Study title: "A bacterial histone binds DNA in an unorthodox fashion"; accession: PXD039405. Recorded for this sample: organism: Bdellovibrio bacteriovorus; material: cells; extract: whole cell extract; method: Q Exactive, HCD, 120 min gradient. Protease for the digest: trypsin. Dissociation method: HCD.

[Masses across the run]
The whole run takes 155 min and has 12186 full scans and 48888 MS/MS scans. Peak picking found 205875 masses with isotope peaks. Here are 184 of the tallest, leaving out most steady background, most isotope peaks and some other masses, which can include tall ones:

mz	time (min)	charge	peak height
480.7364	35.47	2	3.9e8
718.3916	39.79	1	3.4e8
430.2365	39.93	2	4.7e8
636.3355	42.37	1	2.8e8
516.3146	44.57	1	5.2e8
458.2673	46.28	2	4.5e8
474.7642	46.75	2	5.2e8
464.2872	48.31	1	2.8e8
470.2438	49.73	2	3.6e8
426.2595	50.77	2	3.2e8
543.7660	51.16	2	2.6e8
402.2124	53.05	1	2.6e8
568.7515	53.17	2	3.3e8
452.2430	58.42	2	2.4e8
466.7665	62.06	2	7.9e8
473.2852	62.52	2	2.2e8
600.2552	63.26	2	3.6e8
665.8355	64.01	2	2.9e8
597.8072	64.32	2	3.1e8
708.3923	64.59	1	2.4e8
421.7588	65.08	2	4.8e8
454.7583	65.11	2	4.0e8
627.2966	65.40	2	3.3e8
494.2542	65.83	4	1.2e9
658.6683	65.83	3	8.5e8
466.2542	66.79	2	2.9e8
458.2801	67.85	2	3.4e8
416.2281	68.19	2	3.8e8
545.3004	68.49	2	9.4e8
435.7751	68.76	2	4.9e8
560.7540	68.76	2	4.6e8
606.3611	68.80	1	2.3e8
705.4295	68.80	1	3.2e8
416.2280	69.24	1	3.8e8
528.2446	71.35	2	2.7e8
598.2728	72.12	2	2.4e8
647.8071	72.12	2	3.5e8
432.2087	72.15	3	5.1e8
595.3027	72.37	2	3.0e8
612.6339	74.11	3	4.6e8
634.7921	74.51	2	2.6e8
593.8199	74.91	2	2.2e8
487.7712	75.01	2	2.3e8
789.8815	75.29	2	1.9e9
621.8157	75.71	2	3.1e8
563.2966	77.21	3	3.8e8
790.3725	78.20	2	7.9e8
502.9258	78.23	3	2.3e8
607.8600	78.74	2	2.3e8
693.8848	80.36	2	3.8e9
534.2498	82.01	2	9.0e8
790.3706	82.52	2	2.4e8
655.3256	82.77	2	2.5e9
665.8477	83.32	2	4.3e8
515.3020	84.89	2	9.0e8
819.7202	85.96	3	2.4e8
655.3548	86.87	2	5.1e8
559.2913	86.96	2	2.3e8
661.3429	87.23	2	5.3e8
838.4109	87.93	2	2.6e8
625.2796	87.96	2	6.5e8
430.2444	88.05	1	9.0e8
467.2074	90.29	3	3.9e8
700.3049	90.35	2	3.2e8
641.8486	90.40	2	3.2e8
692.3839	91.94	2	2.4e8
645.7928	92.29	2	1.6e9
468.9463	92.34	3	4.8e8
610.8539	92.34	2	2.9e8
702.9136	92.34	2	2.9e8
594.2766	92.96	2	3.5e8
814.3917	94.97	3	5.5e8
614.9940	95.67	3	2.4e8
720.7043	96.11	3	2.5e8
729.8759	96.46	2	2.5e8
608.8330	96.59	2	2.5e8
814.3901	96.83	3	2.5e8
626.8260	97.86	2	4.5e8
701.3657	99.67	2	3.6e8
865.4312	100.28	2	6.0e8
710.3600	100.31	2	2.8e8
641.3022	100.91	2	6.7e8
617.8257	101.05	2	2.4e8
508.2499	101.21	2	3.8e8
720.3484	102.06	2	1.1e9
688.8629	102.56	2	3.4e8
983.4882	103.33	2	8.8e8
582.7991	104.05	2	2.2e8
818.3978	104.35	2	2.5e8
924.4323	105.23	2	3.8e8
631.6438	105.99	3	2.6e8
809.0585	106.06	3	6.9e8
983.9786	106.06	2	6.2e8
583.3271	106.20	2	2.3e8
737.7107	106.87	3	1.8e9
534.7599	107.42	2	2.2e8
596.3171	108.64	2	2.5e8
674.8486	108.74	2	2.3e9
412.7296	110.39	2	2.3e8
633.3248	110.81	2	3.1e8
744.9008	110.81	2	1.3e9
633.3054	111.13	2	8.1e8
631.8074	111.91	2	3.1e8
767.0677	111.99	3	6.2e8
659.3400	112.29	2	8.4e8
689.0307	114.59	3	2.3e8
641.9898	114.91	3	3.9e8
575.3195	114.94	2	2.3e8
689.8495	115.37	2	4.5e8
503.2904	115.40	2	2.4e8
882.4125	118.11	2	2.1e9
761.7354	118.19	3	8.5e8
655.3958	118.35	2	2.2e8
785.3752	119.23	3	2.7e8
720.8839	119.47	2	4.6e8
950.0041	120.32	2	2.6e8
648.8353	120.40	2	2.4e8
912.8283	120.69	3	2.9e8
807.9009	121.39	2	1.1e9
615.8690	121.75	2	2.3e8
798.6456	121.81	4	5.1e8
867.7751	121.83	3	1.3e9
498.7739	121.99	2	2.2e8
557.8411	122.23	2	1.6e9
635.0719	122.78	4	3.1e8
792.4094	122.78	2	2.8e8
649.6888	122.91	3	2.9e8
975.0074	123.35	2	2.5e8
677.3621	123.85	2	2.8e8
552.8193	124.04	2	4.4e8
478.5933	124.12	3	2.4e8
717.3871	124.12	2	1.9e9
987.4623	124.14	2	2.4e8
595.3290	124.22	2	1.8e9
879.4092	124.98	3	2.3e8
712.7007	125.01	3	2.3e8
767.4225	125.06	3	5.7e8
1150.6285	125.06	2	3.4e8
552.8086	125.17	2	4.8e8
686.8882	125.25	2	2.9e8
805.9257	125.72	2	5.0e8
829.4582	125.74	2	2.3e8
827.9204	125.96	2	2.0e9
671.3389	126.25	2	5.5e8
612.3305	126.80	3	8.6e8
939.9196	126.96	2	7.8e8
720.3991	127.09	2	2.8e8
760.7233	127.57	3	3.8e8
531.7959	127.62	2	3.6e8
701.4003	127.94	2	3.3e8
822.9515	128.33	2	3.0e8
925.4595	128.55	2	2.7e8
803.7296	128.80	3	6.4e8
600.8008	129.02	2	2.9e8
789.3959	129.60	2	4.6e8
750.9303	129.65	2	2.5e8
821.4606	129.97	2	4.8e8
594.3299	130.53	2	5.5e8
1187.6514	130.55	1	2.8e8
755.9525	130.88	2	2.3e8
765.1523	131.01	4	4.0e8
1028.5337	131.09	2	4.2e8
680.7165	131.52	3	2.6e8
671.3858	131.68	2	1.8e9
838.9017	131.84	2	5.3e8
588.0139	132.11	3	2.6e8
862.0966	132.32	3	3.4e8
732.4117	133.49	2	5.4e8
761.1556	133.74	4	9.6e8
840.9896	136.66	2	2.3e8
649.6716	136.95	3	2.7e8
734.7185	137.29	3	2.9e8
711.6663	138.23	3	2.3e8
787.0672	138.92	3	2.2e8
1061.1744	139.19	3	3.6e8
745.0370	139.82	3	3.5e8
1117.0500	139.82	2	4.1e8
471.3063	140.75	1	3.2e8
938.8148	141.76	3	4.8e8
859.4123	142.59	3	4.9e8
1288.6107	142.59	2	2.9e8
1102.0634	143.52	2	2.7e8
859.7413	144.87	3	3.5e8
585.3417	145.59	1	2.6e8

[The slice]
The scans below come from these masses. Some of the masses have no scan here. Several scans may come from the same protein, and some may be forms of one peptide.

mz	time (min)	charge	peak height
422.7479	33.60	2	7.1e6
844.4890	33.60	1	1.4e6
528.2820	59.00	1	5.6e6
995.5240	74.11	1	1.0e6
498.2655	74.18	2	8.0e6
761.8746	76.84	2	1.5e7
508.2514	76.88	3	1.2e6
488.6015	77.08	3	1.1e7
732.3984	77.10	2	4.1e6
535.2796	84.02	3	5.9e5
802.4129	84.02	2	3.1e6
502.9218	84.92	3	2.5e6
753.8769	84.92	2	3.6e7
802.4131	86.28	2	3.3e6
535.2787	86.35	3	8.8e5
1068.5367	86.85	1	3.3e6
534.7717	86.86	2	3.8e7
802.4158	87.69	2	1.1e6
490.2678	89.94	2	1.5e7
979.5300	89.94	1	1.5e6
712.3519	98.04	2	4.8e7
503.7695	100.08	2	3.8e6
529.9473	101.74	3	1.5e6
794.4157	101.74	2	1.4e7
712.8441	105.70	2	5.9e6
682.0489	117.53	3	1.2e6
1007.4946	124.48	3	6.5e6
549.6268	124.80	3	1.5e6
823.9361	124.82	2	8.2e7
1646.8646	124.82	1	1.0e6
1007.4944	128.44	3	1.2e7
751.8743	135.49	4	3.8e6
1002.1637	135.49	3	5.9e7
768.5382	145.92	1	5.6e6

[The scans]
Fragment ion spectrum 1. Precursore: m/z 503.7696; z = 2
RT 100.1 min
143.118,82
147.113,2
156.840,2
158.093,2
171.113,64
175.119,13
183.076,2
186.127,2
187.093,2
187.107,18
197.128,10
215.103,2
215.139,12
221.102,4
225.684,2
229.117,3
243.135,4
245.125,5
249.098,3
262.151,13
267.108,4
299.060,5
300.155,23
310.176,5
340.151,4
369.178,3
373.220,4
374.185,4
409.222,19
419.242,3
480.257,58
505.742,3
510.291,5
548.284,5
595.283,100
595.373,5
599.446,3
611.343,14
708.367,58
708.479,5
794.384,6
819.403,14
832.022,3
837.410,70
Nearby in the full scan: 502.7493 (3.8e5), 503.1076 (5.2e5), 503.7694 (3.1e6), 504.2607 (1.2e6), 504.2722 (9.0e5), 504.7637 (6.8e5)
Best candidate: unidentified

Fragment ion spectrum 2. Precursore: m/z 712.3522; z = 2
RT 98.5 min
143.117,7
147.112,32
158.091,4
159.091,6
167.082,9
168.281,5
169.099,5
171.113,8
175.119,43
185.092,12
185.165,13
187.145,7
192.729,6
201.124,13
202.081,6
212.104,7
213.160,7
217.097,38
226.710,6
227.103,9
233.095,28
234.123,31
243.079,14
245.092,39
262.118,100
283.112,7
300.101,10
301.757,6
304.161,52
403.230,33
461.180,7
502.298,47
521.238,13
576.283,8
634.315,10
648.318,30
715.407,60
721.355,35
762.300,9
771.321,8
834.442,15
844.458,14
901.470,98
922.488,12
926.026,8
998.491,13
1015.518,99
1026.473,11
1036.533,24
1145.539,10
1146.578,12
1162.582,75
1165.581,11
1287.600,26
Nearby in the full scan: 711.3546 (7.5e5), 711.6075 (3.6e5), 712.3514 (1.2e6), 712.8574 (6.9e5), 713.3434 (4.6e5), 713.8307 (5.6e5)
Best candidate: FNFNGENVVVER
Certainty: confident
Matched peaks: b(2) at 262.118; y(9) at 1015.518; y(8) at 901.470; y(10) at 1162.582; y(6) at 715.407; y(2) at 304.161; y(4) at 502.298; y(1) at 175.119; b(2)-NH3 at 245.092; y(3) at 403.230; a(2) at 234.123; y(7) at 844.458; y(9)-NH3 at 998.491; y(1)-NH3 at 158.091

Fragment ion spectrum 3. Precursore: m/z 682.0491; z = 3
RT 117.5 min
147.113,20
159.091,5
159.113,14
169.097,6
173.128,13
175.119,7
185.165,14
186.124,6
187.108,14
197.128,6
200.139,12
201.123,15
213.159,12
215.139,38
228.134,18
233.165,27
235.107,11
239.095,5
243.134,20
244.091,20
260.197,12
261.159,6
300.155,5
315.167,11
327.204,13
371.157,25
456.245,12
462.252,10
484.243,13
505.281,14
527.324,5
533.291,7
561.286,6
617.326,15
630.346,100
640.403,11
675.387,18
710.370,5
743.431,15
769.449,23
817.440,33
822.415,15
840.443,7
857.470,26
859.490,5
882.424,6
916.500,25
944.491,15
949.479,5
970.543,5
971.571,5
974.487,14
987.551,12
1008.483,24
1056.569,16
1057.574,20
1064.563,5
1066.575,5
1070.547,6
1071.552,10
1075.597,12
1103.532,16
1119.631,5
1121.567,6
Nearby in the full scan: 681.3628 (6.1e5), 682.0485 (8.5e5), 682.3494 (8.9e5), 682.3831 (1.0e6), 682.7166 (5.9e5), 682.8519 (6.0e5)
Best candidate: VIK(+57.02)EIEFASLNIPASDIK
Certainty: leaning
Matched peaks: y(6) at 630.346; y(8) at 857.470; b(7) at 916.500; int(PASD) at 371.157; b(6) at 769.449; y(1) at 147.113; y(10) at 1057.574; b(9)-H2O at 1056.569; y(7) at 743.431; a(2) at 185.165; int(PASDI) at 484.243; y(2) at 260.197; b(2) at 213.159; b(8) at 987.551; b(5) at 640.403; int(SLN) at 315.167; y(4) at 462.252; y(5) at 533.291; y(8)-NH3 at 840.443; b(4) at 527.324; y(9) at 970.543

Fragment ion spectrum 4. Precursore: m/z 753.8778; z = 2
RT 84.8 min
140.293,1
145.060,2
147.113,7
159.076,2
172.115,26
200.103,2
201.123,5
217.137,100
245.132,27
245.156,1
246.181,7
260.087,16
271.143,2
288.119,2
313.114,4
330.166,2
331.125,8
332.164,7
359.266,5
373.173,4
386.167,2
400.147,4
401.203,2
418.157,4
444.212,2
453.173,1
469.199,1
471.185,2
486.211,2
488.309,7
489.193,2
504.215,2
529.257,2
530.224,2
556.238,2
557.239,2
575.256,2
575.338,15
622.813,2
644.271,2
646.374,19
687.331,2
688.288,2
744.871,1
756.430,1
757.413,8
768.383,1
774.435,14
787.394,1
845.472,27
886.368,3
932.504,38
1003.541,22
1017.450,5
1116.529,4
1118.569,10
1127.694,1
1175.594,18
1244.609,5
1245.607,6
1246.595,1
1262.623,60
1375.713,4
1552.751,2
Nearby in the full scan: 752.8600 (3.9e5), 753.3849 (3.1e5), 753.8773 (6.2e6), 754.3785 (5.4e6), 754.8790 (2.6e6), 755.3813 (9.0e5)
Best candidate: MLSGDASAQASELVK
Certainty: confident
Matched peaks: a(2) at 217.137; y(13) at 1262.623; y(9) at 932.504; b(2) at 245.132; y(8) at 845.472; y(10) at 1003.541; y(6) at 646.374; y(12) at 1175.594; int(SGD) at 260.087; y(5) at 575.338; y(7) at 774.435; y(11) at 1118.569; y(7)-NH3 at 757.413; int(SGDA) at 331.125; y(4) at 488.309; y(1) at 147.113; y(2) at 246.181; b(3) at 332.164; y(13)-NH3 at 1245.607; y(3) at 359.266; y(13)-H2O at 1244.609; int(LS) at 201.123; int(LSGD) at 373.173; y(14) at 1375.713; b(6)-H2O at 557.239; int(SG) at 145.060; int(ASEL) at 401.203; int(SEL) at 330.166; b(5) at 504.215; int(AS) at 159.076; int(AQ) at 200.103; int(ASE) at 288.119; y(13)-H2O²⁺ at 622.813; b(7)-H2O at 644.271; y(7)-H2O at 756.430; precursor-H2O²⁺ at 744.871

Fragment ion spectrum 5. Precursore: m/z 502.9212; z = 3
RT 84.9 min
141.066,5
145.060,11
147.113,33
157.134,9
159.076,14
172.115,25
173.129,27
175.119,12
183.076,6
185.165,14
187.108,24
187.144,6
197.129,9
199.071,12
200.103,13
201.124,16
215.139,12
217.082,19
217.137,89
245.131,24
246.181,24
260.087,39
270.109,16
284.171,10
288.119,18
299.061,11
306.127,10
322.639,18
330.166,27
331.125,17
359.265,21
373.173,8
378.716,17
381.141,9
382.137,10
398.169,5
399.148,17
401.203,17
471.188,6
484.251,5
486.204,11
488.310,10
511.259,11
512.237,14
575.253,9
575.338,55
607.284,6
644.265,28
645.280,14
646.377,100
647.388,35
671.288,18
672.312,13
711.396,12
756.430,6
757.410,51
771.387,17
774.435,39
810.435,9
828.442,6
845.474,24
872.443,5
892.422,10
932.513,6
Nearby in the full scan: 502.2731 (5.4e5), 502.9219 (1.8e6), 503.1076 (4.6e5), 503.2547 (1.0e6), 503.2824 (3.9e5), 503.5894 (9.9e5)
Best candidate: MLAGDSSAQASELVK
Certainty: leaning
Other candidates: MLSGDASAQASELVK (doubtful)
More than one sequence is compatible with the scan.
Matched peaks for the leading candidate: y(6) at 646.377; a(2) at 217.137; y(5) at 575.338; y(7)-NH3 at 757.410; y(7) at 774.435; int(GDS) at 260.087; y(1) at 147.113; b(7)-H2O at 644.265; int(SEL) at 330.166; y(2) at 246.181; b(2) at 245.131; y(8) at 845.474; y(3) at 359.265; int(SE) at 217.082; int(ASE) at 288.119; int(ASEL) at 401.203; int(AGDS) at 331.125; y(7)-H2O²⁺ at 378.716; int(ASE-H2O) at 270.109; int(SA) at 159.076; int(AQ) at 200.103; int(SE-H2O) at 199.071; y(4) at 488.310; b(6) at 575.253; y(9) at 932.513; y(7)-H2O at 756.430; y(8)-NH3 at 828.442; int(SA-H2O) at 141.066

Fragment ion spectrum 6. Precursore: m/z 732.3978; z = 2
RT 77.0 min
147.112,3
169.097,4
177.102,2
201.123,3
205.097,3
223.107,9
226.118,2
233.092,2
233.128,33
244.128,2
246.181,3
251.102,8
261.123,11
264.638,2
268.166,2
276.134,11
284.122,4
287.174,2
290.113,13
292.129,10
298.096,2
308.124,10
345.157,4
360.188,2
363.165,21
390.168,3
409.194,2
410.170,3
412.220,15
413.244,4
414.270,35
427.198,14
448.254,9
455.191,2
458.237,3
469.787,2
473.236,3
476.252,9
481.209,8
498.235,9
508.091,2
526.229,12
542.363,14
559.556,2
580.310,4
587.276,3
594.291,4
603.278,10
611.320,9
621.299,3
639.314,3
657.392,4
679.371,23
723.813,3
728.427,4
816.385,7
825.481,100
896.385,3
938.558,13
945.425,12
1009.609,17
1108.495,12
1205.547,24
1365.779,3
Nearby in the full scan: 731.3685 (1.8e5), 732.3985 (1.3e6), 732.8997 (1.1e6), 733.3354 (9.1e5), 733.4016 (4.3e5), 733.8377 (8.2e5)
Best candidate: YSGFALPADKPAVK
Certainty: confident
Matched peaks: y(8) at 825.481; y(4) at 414.270; int(SGFA) at 363.165; y(10) at 1009.609; int(PADK) at 412.220; y(5) at 542.363; a(4) at 427.198; b(3)-H2O at 290.113; y(9) at 938.558; b(5) at 526.229; int(GFA) at 276.134; int(SGF) at 292.129; b(3) at 308.124; a(5) at 498.235; a(2) at 223.107; a(6) at 611.320; b(2) at 251.102; int(PADKPA) at 580.310; y(8)²⁺ at 413.244; y(7) at 728.427; int(PAD) at 284.122; int(PA) at 169.097; y(6) at 657.392; b(6) at 639.314; b(6)-H2O at 621.299; y(1) at 147.112; int(GF) at 205.097; y(2) at 246.181; b(4) at 455.191; int(PAV) at 268.166; b(2)-H2O at 233.092; int(DK) at 244.128; y(9)²⁺ at 469.787; int(GF-CO) at 177.102

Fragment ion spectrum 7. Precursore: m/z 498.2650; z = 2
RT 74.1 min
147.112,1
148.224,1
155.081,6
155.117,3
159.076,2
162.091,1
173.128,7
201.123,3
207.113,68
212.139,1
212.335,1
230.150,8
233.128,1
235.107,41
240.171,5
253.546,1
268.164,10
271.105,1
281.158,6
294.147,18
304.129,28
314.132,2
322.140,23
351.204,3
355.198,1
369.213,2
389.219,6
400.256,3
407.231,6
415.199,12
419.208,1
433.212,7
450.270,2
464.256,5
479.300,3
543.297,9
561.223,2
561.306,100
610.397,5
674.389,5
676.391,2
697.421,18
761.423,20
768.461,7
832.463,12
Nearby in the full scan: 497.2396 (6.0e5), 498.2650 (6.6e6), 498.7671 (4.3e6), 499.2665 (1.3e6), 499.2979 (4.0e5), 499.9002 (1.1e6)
Best candidate: YASLPGIM(+15.99)K
Certainty: confident
Matched peaks: y(5) at 561.306; a(2) at 207.113; b(2) at 235.107; b(3)-H2O at 304.129; b(3) at 322.140; y(7) at 761.423; y(7)-CH4SO at 697.421; y(2) at 294.147; y(8) at 832.463; int(PGIM(+15.99)) at 415.199; int(LPG) at 268.164; y(2)-CH4SO at 230.150; int(SL-CO) at 173.128; y(8)-CH4SO at 768.461; y(3) at 407.231; y(5)²⁺ at 281.158; int(PG) at 155.081; y(3)-H2O at 389.219; y(6) at 674.389; y(4) at 464.256; int(SL) at 201.123; y(4)-CH4SO at 400.256; int(ASLP) at 369.213; int(AS) at 159.076; int(SLPG) at 355.198; y(1) at 147.112

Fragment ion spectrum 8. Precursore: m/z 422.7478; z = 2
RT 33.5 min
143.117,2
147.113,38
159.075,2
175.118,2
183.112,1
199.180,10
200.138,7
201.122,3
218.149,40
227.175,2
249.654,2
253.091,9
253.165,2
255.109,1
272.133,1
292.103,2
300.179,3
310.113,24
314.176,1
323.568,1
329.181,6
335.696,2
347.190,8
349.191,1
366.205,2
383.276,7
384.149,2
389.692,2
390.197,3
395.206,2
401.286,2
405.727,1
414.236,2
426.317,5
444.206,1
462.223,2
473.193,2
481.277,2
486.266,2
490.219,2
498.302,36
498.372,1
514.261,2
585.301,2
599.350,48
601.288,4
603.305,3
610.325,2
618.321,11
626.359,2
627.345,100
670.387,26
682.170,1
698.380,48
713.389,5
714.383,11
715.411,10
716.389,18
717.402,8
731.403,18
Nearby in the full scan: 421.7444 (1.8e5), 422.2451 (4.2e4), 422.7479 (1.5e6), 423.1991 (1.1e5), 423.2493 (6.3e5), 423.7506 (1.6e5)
Best candidate: LLRDEAK
Certainty: confident
Matched peaks: b(5) at 627.345; a(5) at 599.350; b(6) at 698.380; y(2) at 218.149; y(1) at 147.113; b(4) at 498.302; a(6) at 670.387; y(6) at 731.403; y(5) at 618.321; y(6)-NH3 at 714.383; a(2) at 199.180; y(3) at 347.190; b(3) at 383.276; y(2)-H2O at 200.138; y(3)-H2O at 329.181; y(6)-H2O at 713.389; y(5)-NH3 at 601.288; y(2)-NH3 at 201.122; y(6)²⁺ at 366.205; b(4)-NH3 at 481.277; int(LRDE) at 514.261; b(2) at 227.175; precursor-NH3²⁺ at 414.236; y(4) at 462.223; b(4)²⁺ at 249.654; int(RD) at 272.133; y(4)-H2O at 444.206; b(5)²⁺ at 314.176

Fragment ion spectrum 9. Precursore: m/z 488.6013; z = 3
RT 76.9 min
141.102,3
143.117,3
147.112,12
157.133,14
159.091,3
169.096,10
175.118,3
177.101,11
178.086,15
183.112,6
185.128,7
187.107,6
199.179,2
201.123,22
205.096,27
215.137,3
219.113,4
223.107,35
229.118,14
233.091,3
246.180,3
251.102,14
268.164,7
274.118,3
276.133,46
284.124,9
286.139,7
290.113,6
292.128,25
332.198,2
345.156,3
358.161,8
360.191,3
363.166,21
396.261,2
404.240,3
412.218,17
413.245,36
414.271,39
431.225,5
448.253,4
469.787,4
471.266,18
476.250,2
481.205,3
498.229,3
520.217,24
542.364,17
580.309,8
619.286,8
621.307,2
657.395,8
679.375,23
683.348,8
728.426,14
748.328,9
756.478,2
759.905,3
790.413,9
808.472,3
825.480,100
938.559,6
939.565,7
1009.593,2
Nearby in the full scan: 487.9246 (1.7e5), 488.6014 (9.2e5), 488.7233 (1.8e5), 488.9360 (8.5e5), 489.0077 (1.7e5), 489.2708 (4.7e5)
Same neutral mass as scan 6, in a different charge state and at about the same time. The peaks in common include that scan's y(5), y(6), y(7), y(8), y(8)²⁺, y(9), y(9)²⁺ and y(10).
Best candidate: YSGFALPADKPAVK
Certainty: confident
Matched peaks: y(8) at 825.480; int(GFA) at 276.133; y(4) at 414.271; y(8)²⁺ at 413.245; a(2) at 223.107; int(GF) at 205.096; int(SGF) at 292.128; int(SGFA) at 363.166; y(5) at 542.364; int(PADK) at 412.218; b(2) at 251.102; int(AL-CO) at 157.133; y(7) at 728.426; y(1) at 147.112; int(GF-CO) at 177.101; int(PA) at 169.096; int(PAD) at 284.124; y(6) at 657.395; int(PADKPA) at 580.309; int(AL) at 185.128; int(PAV) at 268.164; b(3)-H2O at 290.113; y(9) at 938.559; int(FA) at 219.113; y(9)²⁺ at 469.787; int(PA-CO) at 141.102; int(SGF-H2O) at 274.118; b(2)-H2O at 233.091; y(2) at 246.180; y(8)-H2O²⁺ at 404.240; b(6)-H2O at 621.307; y(4)-H2O at 396.261; int(FAL) at 332.198; y(10) at 1009.593

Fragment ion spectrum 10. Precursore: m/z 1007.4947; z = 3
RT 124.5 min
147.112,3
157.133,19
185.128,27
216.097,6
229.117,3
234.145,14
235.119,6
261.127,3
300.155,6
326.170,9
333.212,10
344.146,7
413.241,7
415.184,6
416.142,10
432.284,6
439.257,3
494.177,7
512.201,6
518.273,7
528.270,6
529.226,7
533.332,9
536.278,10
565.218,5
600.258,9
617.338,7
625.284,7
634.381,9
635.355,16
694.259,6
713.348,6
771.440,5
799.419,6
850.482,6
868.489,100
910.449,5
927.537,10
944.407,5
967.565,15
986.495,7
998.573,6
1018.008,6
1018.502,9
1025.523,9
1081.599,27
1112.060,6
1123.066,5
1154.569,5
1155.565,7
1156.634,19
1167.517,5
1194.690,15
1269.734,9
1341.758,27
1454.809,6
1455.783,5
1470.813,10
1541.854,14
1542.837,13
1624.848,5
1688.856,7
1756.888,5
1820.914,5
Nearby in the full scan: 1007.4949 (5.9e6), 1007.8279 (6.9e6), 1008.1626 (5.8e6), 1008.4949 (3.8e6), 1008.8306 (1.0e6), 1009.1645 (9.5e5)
Best candidate: LAIDDNASSVSQMM(+15.99)AEFLNVPHTTVVSK
Certainty: leaning
Other candidates: LAIDDNASSVSQM(+15.99)MAEFLNVPHTTVVSK (doubtful)
Same sequence; the site is what is uncertain.
Matched peaks for the leading candidate: y(8) at 868.489; y(10) at 1081.599; y(12) at 1341.758; b(2) at 185.128; a(2) at 157.133; int(PHTTVV) at 635.355; y(9) at 967.565; y(11) at 1194.690; y(2) at 234.145; y(14) at 1541.854; int(DDNA) at 416.142; y(13) at 1470.813; y(3) at 333.212; y(18)²⁺+i at 1018.502; y(5) at 533.332; y(6) at 634.381; b(10) at 986.495; int(IDD) at 344.146; b(4) at 413.241; y(6)-NH3 at 617.338; y(15) at 1688.856; b(6)-NH3 at 625.284; int(SQMM(+15.99)) at 494.177; int(SQ) at 216.097; b(7) at 713.348; int(AIDD) at 415.184; y(8)-H2O at 850.482; y(18)²⁺ at 1018.008; int(PH) at 235.119; int(AID) at 300.155; y(4) at 432.284; b(5) at 528.270; y(21)²⁺ at 1154.569; y(16)²⁺ at 910.449; y(7) at 771.440; y(1) at 147.112; int(ID) at 229.117

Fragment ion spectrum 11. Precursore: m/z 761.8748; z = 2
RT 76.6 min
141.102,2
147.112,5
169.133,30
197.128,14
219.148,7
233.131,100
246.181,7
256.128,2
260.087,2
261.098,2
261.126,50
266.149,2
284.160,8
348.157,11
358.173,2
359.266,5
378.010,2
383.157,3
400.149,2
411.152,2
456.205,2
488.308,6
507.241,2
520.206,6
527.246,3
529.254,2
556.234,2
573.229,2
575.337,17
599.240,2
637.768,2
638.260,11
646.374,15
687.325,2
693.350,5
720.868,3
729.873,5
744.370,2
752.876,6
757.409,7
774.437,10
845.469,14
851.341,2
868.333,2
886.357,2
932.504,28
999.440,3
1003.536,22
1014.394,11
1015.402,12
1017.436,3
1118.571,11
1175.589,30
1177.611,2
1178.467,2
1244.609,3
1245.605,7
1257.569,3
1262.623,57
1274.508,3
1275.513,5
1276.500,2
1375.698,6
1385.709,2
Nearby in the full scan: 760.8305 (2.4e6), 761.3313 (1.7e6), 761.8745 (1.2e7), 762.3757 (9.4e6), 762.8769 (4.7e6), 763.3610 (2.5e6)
Compared with scan 4, the neutral mass is about 15.99 Da heavier. Recurring here: scan 4's y(7), y(8), y(9), y(10), y(11), y(12), y(13) and y(14). Shifted by that mass: scan 4's b(2) to 261.126, b(3) to 348.157, b(5) to 520.206.
Best candidate: M(+15.99)LSGDASAQASELVK
Certainty: confident
Matched peaks: a(2) at 233.131; y(13) at 1262.623; b(2) at 261.126; y(12) at 1175.589; y(9) at 932.504; y(10) at 1003.536; y(5) at 575.337; y(6) at 646.374; b(2)-CH4SO at 197.128; y(8) at 845.469; b(3) at 348.157; y(11) at 1118.571; y(7) at 774.437; b(3)-CH4SO at 284.160; y(13)-NH3 at 1245.605; y(2) at 246.181; y(7)-NH3 at 757.409; b(5) at 520.206; precursor-H2O²⁺ at 752.876; y(14) at 1375.698; y(4) at 488.308; y(3) at 359.266; precursor-CH4SO²⁺ at 729.873; y(1) at 147.112; b(6)-CH4SO at 527.246; b(11)-H2O at 1017.436; y(13)-H2O at 1244.609; int(SGD) at 260.087; b(6)-H2O at 573.229; int(ASAQ) at 358.173; b(5)-CH4SO at 456.205

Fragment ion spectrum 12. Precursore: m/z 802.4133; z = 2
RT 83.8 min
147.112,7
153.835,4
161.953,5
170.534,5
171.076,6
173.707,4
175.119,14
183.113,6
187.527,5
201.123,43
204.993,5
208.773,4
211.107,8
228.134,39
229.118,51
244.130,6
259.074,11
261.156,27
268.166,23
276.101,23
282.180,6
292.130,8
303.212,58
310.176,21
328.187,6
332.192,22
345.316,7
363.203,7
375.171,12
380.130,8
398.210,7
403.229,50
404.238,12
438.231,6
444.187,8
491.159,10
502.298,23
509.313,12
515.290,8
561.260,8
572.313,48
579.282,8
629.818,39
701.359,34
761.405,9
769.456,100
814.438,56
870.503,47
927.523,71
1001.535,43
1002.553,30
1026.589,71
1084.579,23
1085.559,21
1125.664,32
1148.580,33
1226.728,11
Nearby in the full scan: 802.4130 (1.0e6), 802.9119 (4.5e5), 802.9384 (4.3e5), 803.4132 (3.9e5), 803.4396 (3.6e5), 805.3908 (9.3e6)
Best candidate: EVVQM(+15.99)MTPAVVAANK
Certainty: confident
Matched peaks: y(8) at 769.456; b(2) at 229.118; y(4) at 403.229; y(9) at 870.503; a(2) at 201.123; y(10) at 1001.535; y(12)-H2O²⁺ at 629.818; int(VQ) at 228.134; y(11) at 1148.580; y(2) at 261.156; int(PAV) at 268.166; y(11)-CH4SO at 1084.579; int(QM(+15.99)) at 276.101; y(5) at 502.298; y(3) at 332.192; b(3)-H2O at 310.176; int(VQM(+15.99)) at 375.171; b(2)-H2O at 211.107; int(M(+15.99)MT) at 380.130; y(1) at 147.112; y(2)-NH3 at 244.130; b(4)-H2O at 438.231; b(3) at 328.187
Another precursor seems to contribute: AGYSTVVLIEGPDKR [z=2] - y(1) at 175.119; b(3) at 292.130; y(2) at 303.212; y(4) at 515.290; y(5) at 572.313; y(6) at 701.359; y(7) at 814.438; y(8) at 927.523; y(9) at 1026.589; y(10) at 1125.664

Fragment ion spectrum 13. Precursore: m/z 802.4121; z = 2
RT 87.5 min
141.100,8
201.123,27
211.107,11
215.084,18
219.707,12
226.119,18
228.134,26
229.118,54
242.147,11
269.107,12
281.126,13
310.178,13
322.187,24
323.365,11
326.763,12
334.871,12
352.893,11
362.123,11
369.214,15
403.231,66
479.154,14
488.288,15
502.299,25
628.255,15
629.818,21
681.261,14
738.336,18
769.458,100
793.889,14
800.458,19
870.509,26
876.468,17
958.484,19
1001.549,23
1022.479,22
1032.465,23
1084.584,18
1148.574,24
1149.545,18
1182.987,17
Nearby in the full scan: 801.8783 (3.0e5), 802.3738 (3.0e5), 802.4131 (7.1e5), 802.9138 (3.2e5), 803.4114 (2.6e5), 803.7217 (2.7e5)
The same precursor as scan 12, but 4 min later. Shared peaks include that scan's b(2), y(4), y(5), y(8), y(9), y(10) and y(11).
Best candidate: EVVQM(+15.99)MTPAVVAANK
Certainty: confident
Matched peaks: y(8) at 769.458; y(4) at 403.231; b(2) at 229.118; a(2) at 201.123; y(9) at 870.509; int(VQ) at 228.134; y(5) at 502.299; y(11) at 1148.574; y(10) at 1001.549; y(12)-H2O²⁺ at 629.818; y(11)-CH4SO at 1084.584; int(TPAV) at 369.214; b(3)-H2O at 310.178; b(2)-H2O at 211.107

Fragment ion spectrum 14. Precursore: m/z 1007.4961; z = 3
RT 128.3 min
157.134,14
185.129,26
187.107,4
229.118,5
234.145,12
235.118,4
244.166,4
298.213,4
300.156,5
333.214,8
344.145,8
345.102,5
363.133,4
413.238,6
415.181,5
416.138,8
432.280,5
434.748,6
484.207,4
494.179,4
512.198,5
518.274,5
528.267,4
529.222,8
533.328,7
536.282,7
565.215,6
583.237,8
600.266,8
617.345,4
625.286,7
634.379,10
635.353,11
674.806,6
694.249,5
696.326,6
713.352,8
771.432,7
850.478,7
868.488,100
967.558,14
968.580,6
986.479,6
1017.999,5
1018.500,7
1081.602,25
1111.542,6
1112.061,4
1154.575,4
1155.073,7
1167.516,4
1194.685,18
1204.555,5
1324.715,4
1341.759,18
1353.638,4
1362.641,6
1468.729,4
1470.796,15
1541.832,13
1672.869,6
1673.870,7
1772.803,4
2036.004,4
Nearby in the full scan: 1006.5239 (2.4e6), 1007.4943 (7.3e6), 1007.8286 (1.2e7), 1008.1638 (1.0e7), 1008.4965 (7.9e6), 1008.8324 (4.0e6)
Best candidate: LAIDDNASSVSQM(+15.99)MAEFLNVPHTTVVSK
Certainty: confident
Matched peaks: y(8) at 868.488; b(2) at 185.129; y(10) at 1081.602; y(11) at 1194.685; y(12) at 1341.759; y(13) at 1470.796; y(9) at 967.558; a(2) at 157.134; y(14) at 1541.832; y(2) at 234.145; int(PHTTVV) at 635.353; y(6) at 634.379; y(3) at 333.214; int(DDNA) at 416.138; b(7) at 713.352; int(IDD) at 344.145; y(18)²⁺+i at 1018.500; b(6)-NH3 at 625.286; y(15)+i at 1673.870; y(7) at 771.432; y(21)²⁺+i at 1155.073; int(PHTTV) at 536.282; y(8)-H2O at 850.478; y(5) at 533.328; y(15) at 1672.869; y(8)²⁺ at 434.748; b(10) at 986.479; b(4) at 413.238; b(7)-NH3 at 696.326; y(18)²⁺ at 1017.999; int(AID) at 300.156; y(4) at 432.280; int(AIDD) at 415.181; int(DDN) at 345.102; int(ID) at 229.118; y(21)²⁺ at 1154.575; int(SQM(+15.99)) at 363.133; y(6)-NH3 at 617.345; b(5) at 528.267; int(SV) at 187.107; b(3) at 298.213; int(PH) at 235.118; y(12)-NH3 at 1324.715

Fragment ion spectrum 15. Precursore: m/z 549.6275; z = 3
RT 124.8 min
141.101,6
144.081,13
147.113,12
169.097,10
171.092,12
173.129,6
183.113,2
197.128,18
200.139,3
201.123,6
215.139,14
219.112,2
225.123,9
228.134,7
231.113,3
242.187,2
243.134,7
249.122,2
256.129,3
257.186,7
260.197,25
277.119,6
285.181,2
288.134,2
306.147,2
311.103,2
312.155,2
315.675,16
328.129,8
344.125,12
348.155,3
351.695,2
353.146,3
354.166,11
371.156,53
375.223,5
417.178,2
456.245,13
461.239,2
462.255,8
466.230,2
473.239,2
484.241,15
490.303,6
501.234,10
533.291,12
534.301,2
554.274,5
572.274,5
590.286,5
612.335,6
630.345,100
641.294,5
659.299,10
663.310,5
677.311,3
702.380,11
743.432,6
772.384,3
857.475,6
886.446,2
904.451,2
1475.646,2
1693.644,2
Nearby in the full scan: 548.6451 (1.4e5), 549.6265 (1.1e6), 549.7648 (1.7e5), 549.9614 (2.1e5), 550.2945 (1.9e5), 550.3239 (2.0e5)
Best candidate: EIEFASLNIPASDIK
Certainty: confident
Matched peaks: y(6) at 630.345; int(PASD) at 371.156; y(2) at 260.197; y(6)²⁺ at 315.675; int(PASDI) at 484.241; a(2) at 215.139; y(5) at 533.291; y(1) at 147.113; b(3)-H2O at 354.166; b(4)-H2O at 501.234; int(PA) at 169.097; b(6)-H2O at 659.299; b(2)-H2O at 225.123; y(4) at 462.255; int(LN) at 228.134; b(2) at 243.134; int(EF) at 277.119; y(6)-H2O at 612.335; y(7) at 743.432; int(SL) at 201.123; int(SL-CO) at 173.129; y(8) at 857.475; int(PA-CO) at 141.101; b(5) at 590.286; y(3) at 375.223; b(5)-H2O at 572.274; int(PAS) at 256.129; b(6) at 677.311; int(EFA) at 348.155; int(LN-CO) at 200.139; b(7)-H2O at 772.384; b(8) at 904.451; int(IEFA) at 461.239; int(EF-CO) at 249.122; int(FAS-H2O) at 288.134; b(8)-H2O at 886.446; y(2)-H2O at 242.187; int(FAS) at 306.147; int(FA) at 219.112; int(SL-H2O) at 183.113

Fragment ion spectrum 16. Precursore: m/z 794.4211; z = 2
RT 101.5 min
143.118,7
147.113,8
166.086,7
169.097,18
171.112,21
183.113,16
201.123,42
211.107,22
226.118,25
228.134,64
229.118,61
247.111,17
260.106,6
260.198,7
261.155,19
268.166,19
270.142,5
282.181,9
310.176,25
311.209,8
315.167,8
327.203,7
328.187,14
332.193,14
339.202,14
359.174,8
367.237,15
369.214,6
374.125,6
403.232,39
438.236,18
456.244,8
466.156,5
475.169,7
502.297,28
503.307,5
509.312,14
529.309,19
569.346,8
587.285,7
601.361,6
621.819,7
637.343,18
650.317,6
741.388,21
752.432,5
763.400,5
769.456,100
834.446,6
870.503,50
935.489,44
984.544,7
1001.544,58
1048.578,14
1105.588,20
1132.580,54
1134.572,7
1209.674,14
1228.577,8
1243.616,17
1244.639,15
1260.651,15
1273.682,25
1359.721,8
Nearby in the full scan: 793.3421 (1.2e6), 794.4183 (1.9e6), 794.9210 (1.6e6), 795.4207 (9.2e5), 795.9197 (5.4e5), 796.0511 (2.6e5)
Compared with scan 13, the neutral mass is about 15.98 Da lighter. Shared peaks include scan 13's b(2), y(4), y(5), y(8), y(9) and y(10). Moved by the same mass: scan 13's y(11) to 1132.580.
Best candidate: EVVQMMTPAVVAANK
Certainty: fairly confident
Matched peaks: y(8) at 769.456; int(VQ) at 228.134; b(2) at 229.118; y(10) at 1001.544; y(11) at 1132.580; y(9) at 870.503; a(2) at 201.123; y(4) at 403.232; y(5) at 502.297; b(3)-H2O at 310.176; b(2)-H2O at 211.107; int(AV) at 171.112; int(PAV) at 268.166; y(2) at 261.155; b(4)-H2O at 438.236; int(PA) at 169.097; y(12)-NH3 at 1243.616; y(12) at 1260.651; b(3) at 328.187; y(3) at 332.193; y(1) at 147.113; y(3)-NH3 at 315.167; int(VQM) at 359.174; b(4) at 456.244; y(13) at 1359.721; y(12)-H2O²⁺ at 621.819; int(VVQ) at 327.203; int(AV-CO) at 143.118; b(5) at 587.285; y(6) at 601.361; int(QM) at 260.106; int(TPAV) at 369.214; int(TPA) at 270.142; y(8)-NH3 at 752.432

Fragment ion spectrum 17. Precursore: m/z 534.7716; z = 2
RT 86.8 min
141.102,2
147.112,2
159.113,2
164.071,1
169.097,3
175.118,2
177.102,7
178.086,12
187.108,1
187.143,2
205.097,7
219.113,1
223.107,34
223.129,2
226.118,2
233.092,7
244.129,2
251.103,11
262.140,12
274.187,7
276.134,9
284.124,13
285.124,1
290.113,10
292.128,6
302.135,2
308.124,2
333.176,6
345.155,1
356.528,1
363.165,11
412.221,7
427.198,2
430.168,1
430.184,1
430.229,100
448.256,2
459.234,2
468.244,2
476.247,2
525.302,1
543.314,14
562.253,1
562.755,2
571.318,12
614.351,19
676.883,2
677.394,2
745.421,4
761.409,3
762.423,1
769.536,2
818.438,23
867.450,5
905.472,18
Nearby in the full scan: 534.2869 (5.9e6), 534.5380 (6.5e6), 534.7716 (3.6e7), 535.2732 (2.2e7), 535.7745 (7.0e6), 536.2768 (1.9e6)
Against scan 6, this peptide measures about 395.25 Da lighter. Shared peaks include scan 6's b(2), b(3) and y(1). Moved by the same mass: scan 6's y(6) to 262.140 (y(2) here), y(7) to 333.176 (y(3) here), y(8) to 430.229 (y(4) here), y(9) to 543.314 (y(5) here), y(10) to 614.351 (y(6) here).
Best candidate: YSGFALPADK
Certainty: confident
Matched peaks: y(4) at 430.229; a(2) at 223.107; y(8) at 818.438; y(6) at 614.351; y(9) at 905.472; y(5) at 543.314; int(PAD) at 284.124; y(2) at 262.140; int(SGFA) at 363.165; b(2) at 251.103; b(3)-H2O at 290.113; int(GFA) at 276.134; b(2)-H2O at 233.092; int(GF-CO) at 177.102; y(4)-H2O at 412.221; int(GF) at 205.097; int(SGF) at 292.128; y(3) at 333.176; int(PA) at 169.097; b(3) at 308.124; y(2)-H2O at 244.129; y(1) at 147.112; int(PA-CO) at 141.102; y(5)-H2O at 525.302; int(FA) at 219.113

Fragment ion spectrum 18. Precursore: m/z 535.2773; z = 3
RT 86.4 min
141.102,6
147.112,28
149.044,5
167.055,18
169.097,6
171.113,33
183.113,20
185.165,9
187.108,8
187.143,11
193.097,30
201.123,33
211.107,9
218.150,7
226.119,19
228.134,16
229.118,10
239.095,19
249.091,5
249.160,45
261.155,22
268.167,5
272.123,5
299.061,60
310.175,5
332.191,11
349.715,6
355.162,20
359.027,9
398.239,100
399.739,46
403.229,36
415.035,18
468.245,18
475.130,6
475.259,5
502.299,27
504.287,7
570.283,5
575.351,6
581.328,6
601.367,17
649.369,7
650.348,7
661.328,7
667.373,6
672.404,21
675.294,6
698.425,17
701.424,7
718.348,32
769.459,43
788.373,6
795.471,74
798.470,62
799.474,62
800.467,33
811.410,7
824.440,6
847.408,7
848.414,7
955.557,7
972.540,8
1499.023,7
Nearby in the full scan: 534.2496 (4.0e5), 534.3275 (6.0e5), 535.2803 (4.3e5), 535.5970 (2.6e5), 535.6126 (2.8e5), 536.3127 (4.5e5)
Same neutral mass as scan 13, in a different charge state. A modification may sit on another residue here, which would move the fragments between the two sites. The peaks in common include scan 13's b(2), y(4), y(5) and y(8).
Best candidate: EVVQMM(+15.99)TPAVVAANK
Certainty: tentative
Other candidates: EVVQM(+15.99)MTPAVVAANK (tentative)
Same sequence; the site is what is uncertain.
Matched peaks for the leading candidate: y(8) at 769.459; y(4) at 403.229; a(2) at 201.123; y(1) at 147.112; y(5) at 502.299; y(2) at 261.155; y(7) at 672.404; y(6) at 601.367; y(3) at 332.191; b(2) at 229.118; b(2)-H2O at 211.107; b(3)-H2O at 310.175; int(PAV) at 268.167

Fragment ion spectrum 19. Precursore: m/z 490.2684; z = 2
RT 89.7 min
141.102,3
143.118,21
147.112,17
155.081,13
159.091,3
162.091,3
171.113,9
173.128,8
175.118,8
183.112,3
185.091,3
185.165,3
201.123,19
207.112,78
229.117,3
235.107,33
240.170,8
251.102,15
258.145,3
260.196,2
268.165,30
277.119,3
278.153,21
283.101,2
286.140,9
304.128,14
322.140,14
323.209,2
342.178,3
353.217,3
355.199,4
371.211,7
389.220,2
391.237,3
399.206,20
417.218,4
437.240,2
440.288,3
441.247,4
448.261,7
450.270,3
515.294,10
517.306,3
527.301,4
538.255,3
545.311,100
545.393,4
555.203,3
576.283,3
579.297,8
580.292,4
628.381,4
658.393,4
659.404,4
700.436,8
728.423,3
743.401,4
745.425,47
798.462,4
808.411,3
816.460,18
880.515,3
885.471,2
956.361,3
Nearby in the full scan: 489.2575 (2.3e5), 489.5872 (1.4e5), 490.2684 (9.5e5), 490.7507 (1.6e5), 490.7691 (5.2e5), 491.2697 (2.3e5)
Compared with scan 7, this peptide measures about 15.99 Da lighter. Recurring here: that scan's b(2), b(3) and y(1). Moved by the same mass: scan 7's y(2) to 278.153, y(3) to 391.237, y(4) to 448.261, y(5) to 545.311, y(6) to 658.393.
Best candidate: YASLPGIMK
Certainty: confident
Matched peaks: y(5) at 545.311; a(2) at 207.112; y(7) at 745.425; b(2) at 235.107; int(LPG) at 268.165; y(2) at 278.153; int(GI-CO) at 143.118; int(PGIM) at 399.206; int(SL) at 201.123; y(8) at 816.460; y(1) at 147.112; b(3) at 322.140; b(3)-H2O at 304.128; int(PG) at 155.081; int(GI) at 171.113; int(SL-CO) at 173.128; y(4) at 448.261; y(6) at 658.393; b(4)-H2O at 417.218; int(SLPG) at 355.199; y(8)-H2O at 798.462; int(SL-H2O) at 183.112; y(3) at 391.237

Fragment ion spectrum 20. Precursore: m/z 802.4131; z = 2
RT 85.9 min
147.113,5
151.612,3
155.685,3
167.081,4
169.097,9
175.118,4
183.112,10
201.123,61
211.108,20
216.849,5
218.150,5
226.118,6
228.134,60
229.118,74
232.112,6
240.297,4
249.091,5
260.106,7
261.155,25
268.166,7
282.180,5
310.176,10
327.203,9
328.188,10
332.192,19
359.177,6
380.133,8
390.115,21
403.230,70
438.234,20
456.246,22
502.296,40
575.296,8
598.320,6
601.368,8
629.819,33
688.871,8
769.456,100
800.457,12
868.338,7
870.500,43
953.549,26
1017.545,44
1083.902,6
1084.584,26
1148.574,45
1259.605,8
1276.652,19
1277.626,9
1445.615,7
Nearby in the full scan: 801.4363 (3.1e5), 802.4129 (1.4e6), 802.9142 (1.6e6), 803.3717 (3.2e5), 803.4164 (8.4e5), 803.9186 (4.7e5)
The same precursor as scan 12, but 2 min later. A modification may sit on another residue here, which would move the fragments between the two sites. Recurring here: that scan's y(1), y(2), y(3), y(4), y(5), y(8), y(9) and y(11).
Best candidate: EVVQMM(+15.99)TPAVVAANK
Certainty: confident
Matched peaks: y(8) at 769.456; b(2) at 229.118; y(4) at 403.230; a(2) at 201.123; int(VQ) at 228.134; y(11) at 1148.574; y(10) at 1017.545; y(9) at 870.500; y(5) at 502.296; y(12)-H2O²⁺ at 629.819; y(11)-CH4SO at 1084.584; y(2) at 261.155; b(4) at 456.246; b(2)-H2O at 211.108; b(4)-H2O at 438.234; y(12) at 1276.652; y(3) at 332.192; b(3)-H2O at 310.176; b(3) at 328.188; int(VVQ) at 327.203; int(PA) at 169.097; y(12)-NH3 at 1259.605; int(MM(+15.99)T) at 380.133; y(6) at 601.368; int(PAV) at 268.166; int(QM) at 260.106; int(VQM) at 359.177; int(QM-CO) at 232.112; y(1) at 147.113; int(M(+15.99)T) at 249.091

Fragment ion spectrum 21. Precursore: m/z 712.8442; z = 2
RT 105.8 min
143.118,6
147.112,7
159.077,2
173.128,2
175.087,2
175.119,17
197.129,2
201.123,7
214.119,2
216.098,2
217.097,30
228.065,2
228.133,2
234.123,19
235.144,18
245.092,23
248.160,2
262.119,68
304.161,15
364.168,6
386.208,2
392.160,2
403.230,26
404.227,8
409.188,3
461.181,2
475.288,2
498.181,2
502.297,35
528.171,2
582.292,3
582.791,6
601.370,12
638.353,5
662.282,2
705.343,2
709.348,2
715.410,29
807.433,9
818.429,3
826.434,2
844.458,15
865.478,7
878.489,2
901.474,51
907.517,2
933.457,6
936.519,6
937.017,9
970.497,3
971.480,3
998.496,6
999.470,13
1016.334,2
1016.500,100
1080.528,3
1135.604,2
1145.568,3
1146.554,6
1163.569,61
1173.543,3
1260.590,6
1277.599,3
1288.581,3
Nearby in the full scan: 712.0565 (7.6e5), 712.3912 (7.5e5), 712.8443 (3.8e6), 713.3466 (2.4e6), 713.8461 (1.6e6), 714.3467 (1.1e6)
Compared with scan 2, this peptide measures about 0.98 Da heavier. The peaks in common include that scan's b(2), y(1), y(2), y(3), y(4), y(6), y(7) and y(8). Shifted by that mass: that scan's y(9) to 1016.500, y(10) to 1163.569.
Best candidate: FNFN(+0.98)GENVVVER
Certainty: confident
Matched peaks: y(9) at 1016.500; b(2) at 262.119; y(10) at 1163.569; y(8) at 901.474; y(4) at 502.297; y(6) at 715.410; y(3) at 403.230; b(2)-NH3 at 245.092; a(2) at 234.123; y(1) at 175.119; y(7) at 844.458; y(2) at 304.161; y(9)-NH3 at 999.470; y(5) at 601.370; y(10)-NH3 at 1146.554; y(9)-H2O at 998.496; y(11)-NH3 at 1260.590; y(10)²⁺ at 582.292; y(11) at 1277.599; y(10)-H2O at 1145.568; b(3) at 409.188; y(7)-H2O at 826.434; int(NV) at 214.119; y(3)-NH3 at 386.208; b(3)-NH3 at 392.160

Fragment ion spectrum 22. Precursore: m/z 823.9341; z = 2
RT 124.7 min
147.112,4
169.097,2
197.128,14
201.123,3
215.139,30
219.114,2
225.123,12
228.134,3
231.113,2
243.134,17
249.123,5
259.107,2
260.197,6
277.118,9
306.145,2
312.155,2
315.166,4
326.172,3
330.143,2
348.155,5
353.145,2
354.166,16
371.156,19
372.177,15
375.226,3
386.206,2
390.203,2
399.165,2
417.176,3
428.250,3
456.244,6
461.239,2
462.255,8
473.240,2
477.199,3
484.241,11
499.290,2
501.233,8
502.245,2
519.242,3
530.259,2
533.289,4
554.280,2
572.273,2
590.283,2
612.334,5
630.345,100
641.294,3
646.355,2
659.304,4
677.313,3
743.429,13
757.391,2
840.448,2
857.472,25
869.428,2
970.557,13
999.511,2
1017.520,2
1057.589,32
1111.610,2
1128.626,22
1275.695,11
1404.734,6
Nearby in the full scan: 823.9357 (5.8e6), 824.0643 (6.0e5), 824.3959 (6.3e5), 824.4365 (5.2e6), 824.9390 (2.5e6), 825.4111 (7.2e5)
Same neutral mass as scan 15, in a different charge state and at about the same time. Recurring here: that scan's y(1), y(2), y(3), y(4), y(5), y(6), y(7) and y(8).
Best candidate: EIEFASLNIPASDIK
Certainty: confident
Matched peaks: y(6) at 630.345; y(10) at 1057.589; a(2) at 215.139; y(8) at 857.472; y(11) at 1128.626; int(PASD) at 371.156; b(2) at 243.134; b(3)-H2O at 354.166; b(3) at 372.177; y(7) at 743.429; y(9) at 970.557; b(2)-H2O at 225.123; int(PASDI) at 484.241; y(12) at 1275.695; int(EF) at 277.118; y(4) at 462.255; b(4)-H2O at 501.233; y(2) at 260.197; y(13) at 1404.734; y(6)-H2O at 612.334; int(EF-CO) at 249.123; int(EFA) at 348.155; y(5) at 533.289; b(6)-H2O at 659.304; int(SLN) at 315.166; y(1) at 147.112; int(LN) at 228.134; y(3) at 375.226; b(4) at 519.242; int(SLNI) at 428.250; b(6) at 677.313; int(SL) at 201.123; int(ASLN) at 386.206; y(8)-NH3 at 840.448; int(FA) at 219.114; int(FAS) at 306.145; int(EFA-H2O) at 330.143; b(5) at 590.283; int(IEF) at 390.203; b(5)-H2O at 572.273; b(9) at 1017.520; int(IEFA) at 461.239; b(9)-H2O at 999.511; int(EF-H2O) at 259.107; int(PA) at 169.097

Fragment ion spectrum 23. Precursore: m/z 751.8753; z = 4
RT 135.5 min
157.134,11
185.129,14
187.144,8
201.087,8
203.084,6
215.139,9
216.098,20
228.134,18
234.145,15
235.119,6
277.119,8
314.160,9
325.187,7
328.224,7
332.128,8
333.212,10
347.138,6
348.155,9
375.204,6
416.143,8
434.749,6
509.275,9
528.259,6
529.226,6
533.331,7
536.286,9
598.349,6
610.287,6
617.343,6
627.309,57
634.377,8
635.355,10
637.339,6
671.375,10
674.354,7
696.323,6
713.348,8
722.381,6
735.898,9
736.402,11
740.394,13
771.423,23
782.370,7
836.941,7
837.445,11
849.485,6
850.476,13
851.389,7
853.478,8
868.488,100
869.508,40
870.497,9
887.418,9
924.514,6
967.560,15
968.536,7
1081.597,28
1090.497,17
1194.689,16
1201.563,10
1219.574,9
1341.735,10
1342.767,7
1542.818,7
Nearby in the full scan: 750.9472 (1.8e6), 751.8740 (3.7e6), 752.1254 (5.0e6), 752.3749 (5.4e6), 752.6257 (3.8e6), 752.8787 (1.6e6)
Relative to scan 14, the neutral mass is about 15.99 Da lighter. Recurring here: scan 14's y(6), y(7), y(8), y(8)²⁺, y(9), y(10), y(11) and y(12).
Best candidate: LAIDDNASSVSQMMAEFLNVPHTTVVSK
Certainty: confident
Matched peaks: y(8) at 868.488; y(10) at 1081.597; y(7) at 771.423; int(SQ) at 216.098; int(LN) at 228.134; y(11) at 1194.689; y(2) at 234.145; y(9) at 967.560; b(2) at 185.129; y(8)-H2O at 850.476; y(13)²⁺+i at 736.402; y(15)²⁺+i at 837.445; a(2) at 157.134; y(3) at 333.212; b(12) at 1201.563; y(12)²⁺ at 671.375; y(12) at 1341.735; int(PHTTVV) at 635.355; int(AEF) at 348.155; y(13)²⁺ at 735.898; int(PHTTV) at 536.286; b(9) at 887.418; y(6) at 634.377; int(EF) at 277.119; int(AE) at 201.087; b(7) at 713.348; int(DDNA) at 416.143; int(MAE) at 332.128; b(8)-H2O at 782.370; y(15)²⁺ at 836.941; y(5) at 533.331; int(FLN) at 375.204; int(SQM) at 347.138; int(PH) at 235.119; y(6)-NH3 at 617.343; b(5) at 528.259; y(8)²⁺ at 434.749; int(MA) at 203.084; b(7)-NH3 at 696.323
Another precursor seems to contribute: TILIC(+57.02)SAMEAEIALLPPEER [z=3] - b(2) at 215.139; b(3) at 328.224; y(5) at 627.309; y(6) at 740.394; y(7) at 853.478; y(8) at 924.514; b(11) at 1219.574

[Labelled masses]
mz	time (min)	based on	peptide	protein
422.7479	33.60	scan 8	LLRDEAK	etfB
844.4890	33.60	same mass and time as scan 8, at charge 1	LLRDEAK	etfB
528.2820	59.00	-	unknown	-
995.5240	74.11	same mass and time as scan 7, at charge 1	YASLPGIM(+15.99)K	etfB
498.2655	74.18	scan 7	YASLPGIM(+15.99)K	etfB
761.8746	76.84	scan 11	M(+15.99)LSGDASAQASELVK	etfB
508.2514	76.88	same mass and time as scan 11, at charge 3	M(+15.99)LSGDASAQASELVK	etfB
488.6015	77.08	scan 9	YSGFALPADKPAVK	etfB
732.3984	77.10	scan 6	YSGFALPADKPAVK	etfB
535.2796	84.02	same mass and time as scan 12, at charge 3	EVVQM(+15.99)MTPAVVAANK	etfB
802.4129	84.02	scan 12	EVVQM(+15.99)MTPAVVAANK	etfB
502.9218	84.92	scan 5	MLAGDSSAQASELVK (uncertain)	-
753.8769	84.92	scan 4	MLSGDASAQASELVK	etfB
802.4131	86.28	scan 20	EVVQMM(+15.99)TPAVVAANK	etfB
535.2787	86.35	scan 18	EVVQMM(+15.99)TPAVVAANK (site uncertain)	etfB
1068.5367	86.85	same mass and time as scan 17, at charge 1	YSGFALPADK	etfB
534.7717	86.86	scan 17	YSGFALPADK	etfB
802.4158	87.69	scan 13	EVVQM(+15.99)MTPAVVAANK	etfB
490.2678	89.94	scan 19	YASLPGIMK	etfB
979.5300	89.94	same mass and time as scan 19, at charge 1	YASLPGIMK	etfB
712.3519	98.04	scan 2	FNFNGENVVVER	etfB
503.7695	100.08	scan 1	unknown	-
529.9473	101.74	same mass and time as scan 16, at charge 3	EVVQMMTPAVVAANK	etfB
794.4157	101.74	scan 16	EVVQMMTPAVVAANK	etfB
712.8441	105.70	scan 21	FNFN(+0.98)GENVVVER	etfB
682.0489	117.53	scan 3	VIK(+57.02)EIEFASLNIPASDIK (uncertain)	etfB, if the peptide is right
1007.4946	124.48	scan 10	LAIDDNASSVSQMM(+15.99)AEFLNVPHTTVVSK (site uncertain)	etfB
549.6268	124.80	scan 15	EIEFASLNIPASDIK	etfB
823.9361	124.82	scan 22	EIEFASLNIPASDIK	etfB
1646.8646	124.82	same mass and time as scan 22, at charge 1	EIEFASLNIPASDIK	etfB
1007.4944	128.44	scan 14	LAIDDNASSVSQM(+15.99)MAEFLNVPHTTVVSK	etfB
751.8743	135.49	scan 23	LAIDDNASSVSQMMAEFLNVPHTTVVSK	etfB
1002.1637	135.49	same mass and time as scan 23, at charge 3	LAIDDNASSVSQMMAEFLNVPHTTVVSK	etfB
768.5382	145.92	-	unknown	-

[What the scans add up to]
- Scans 2, 4, 6, 7, 8, 9, 10, 11, 12, 13, 14, 15, 16, 17, 18, 19, 20, 21, 22 and 23: 9 peptides of Electron transfer flavoprotein subunit beta (etfB, Q6MRQ2). These scans cover residues 119-158, 166-180, 187-195, 203-217 and 220-255 of its 257 residues. Scan 3 may belong here too.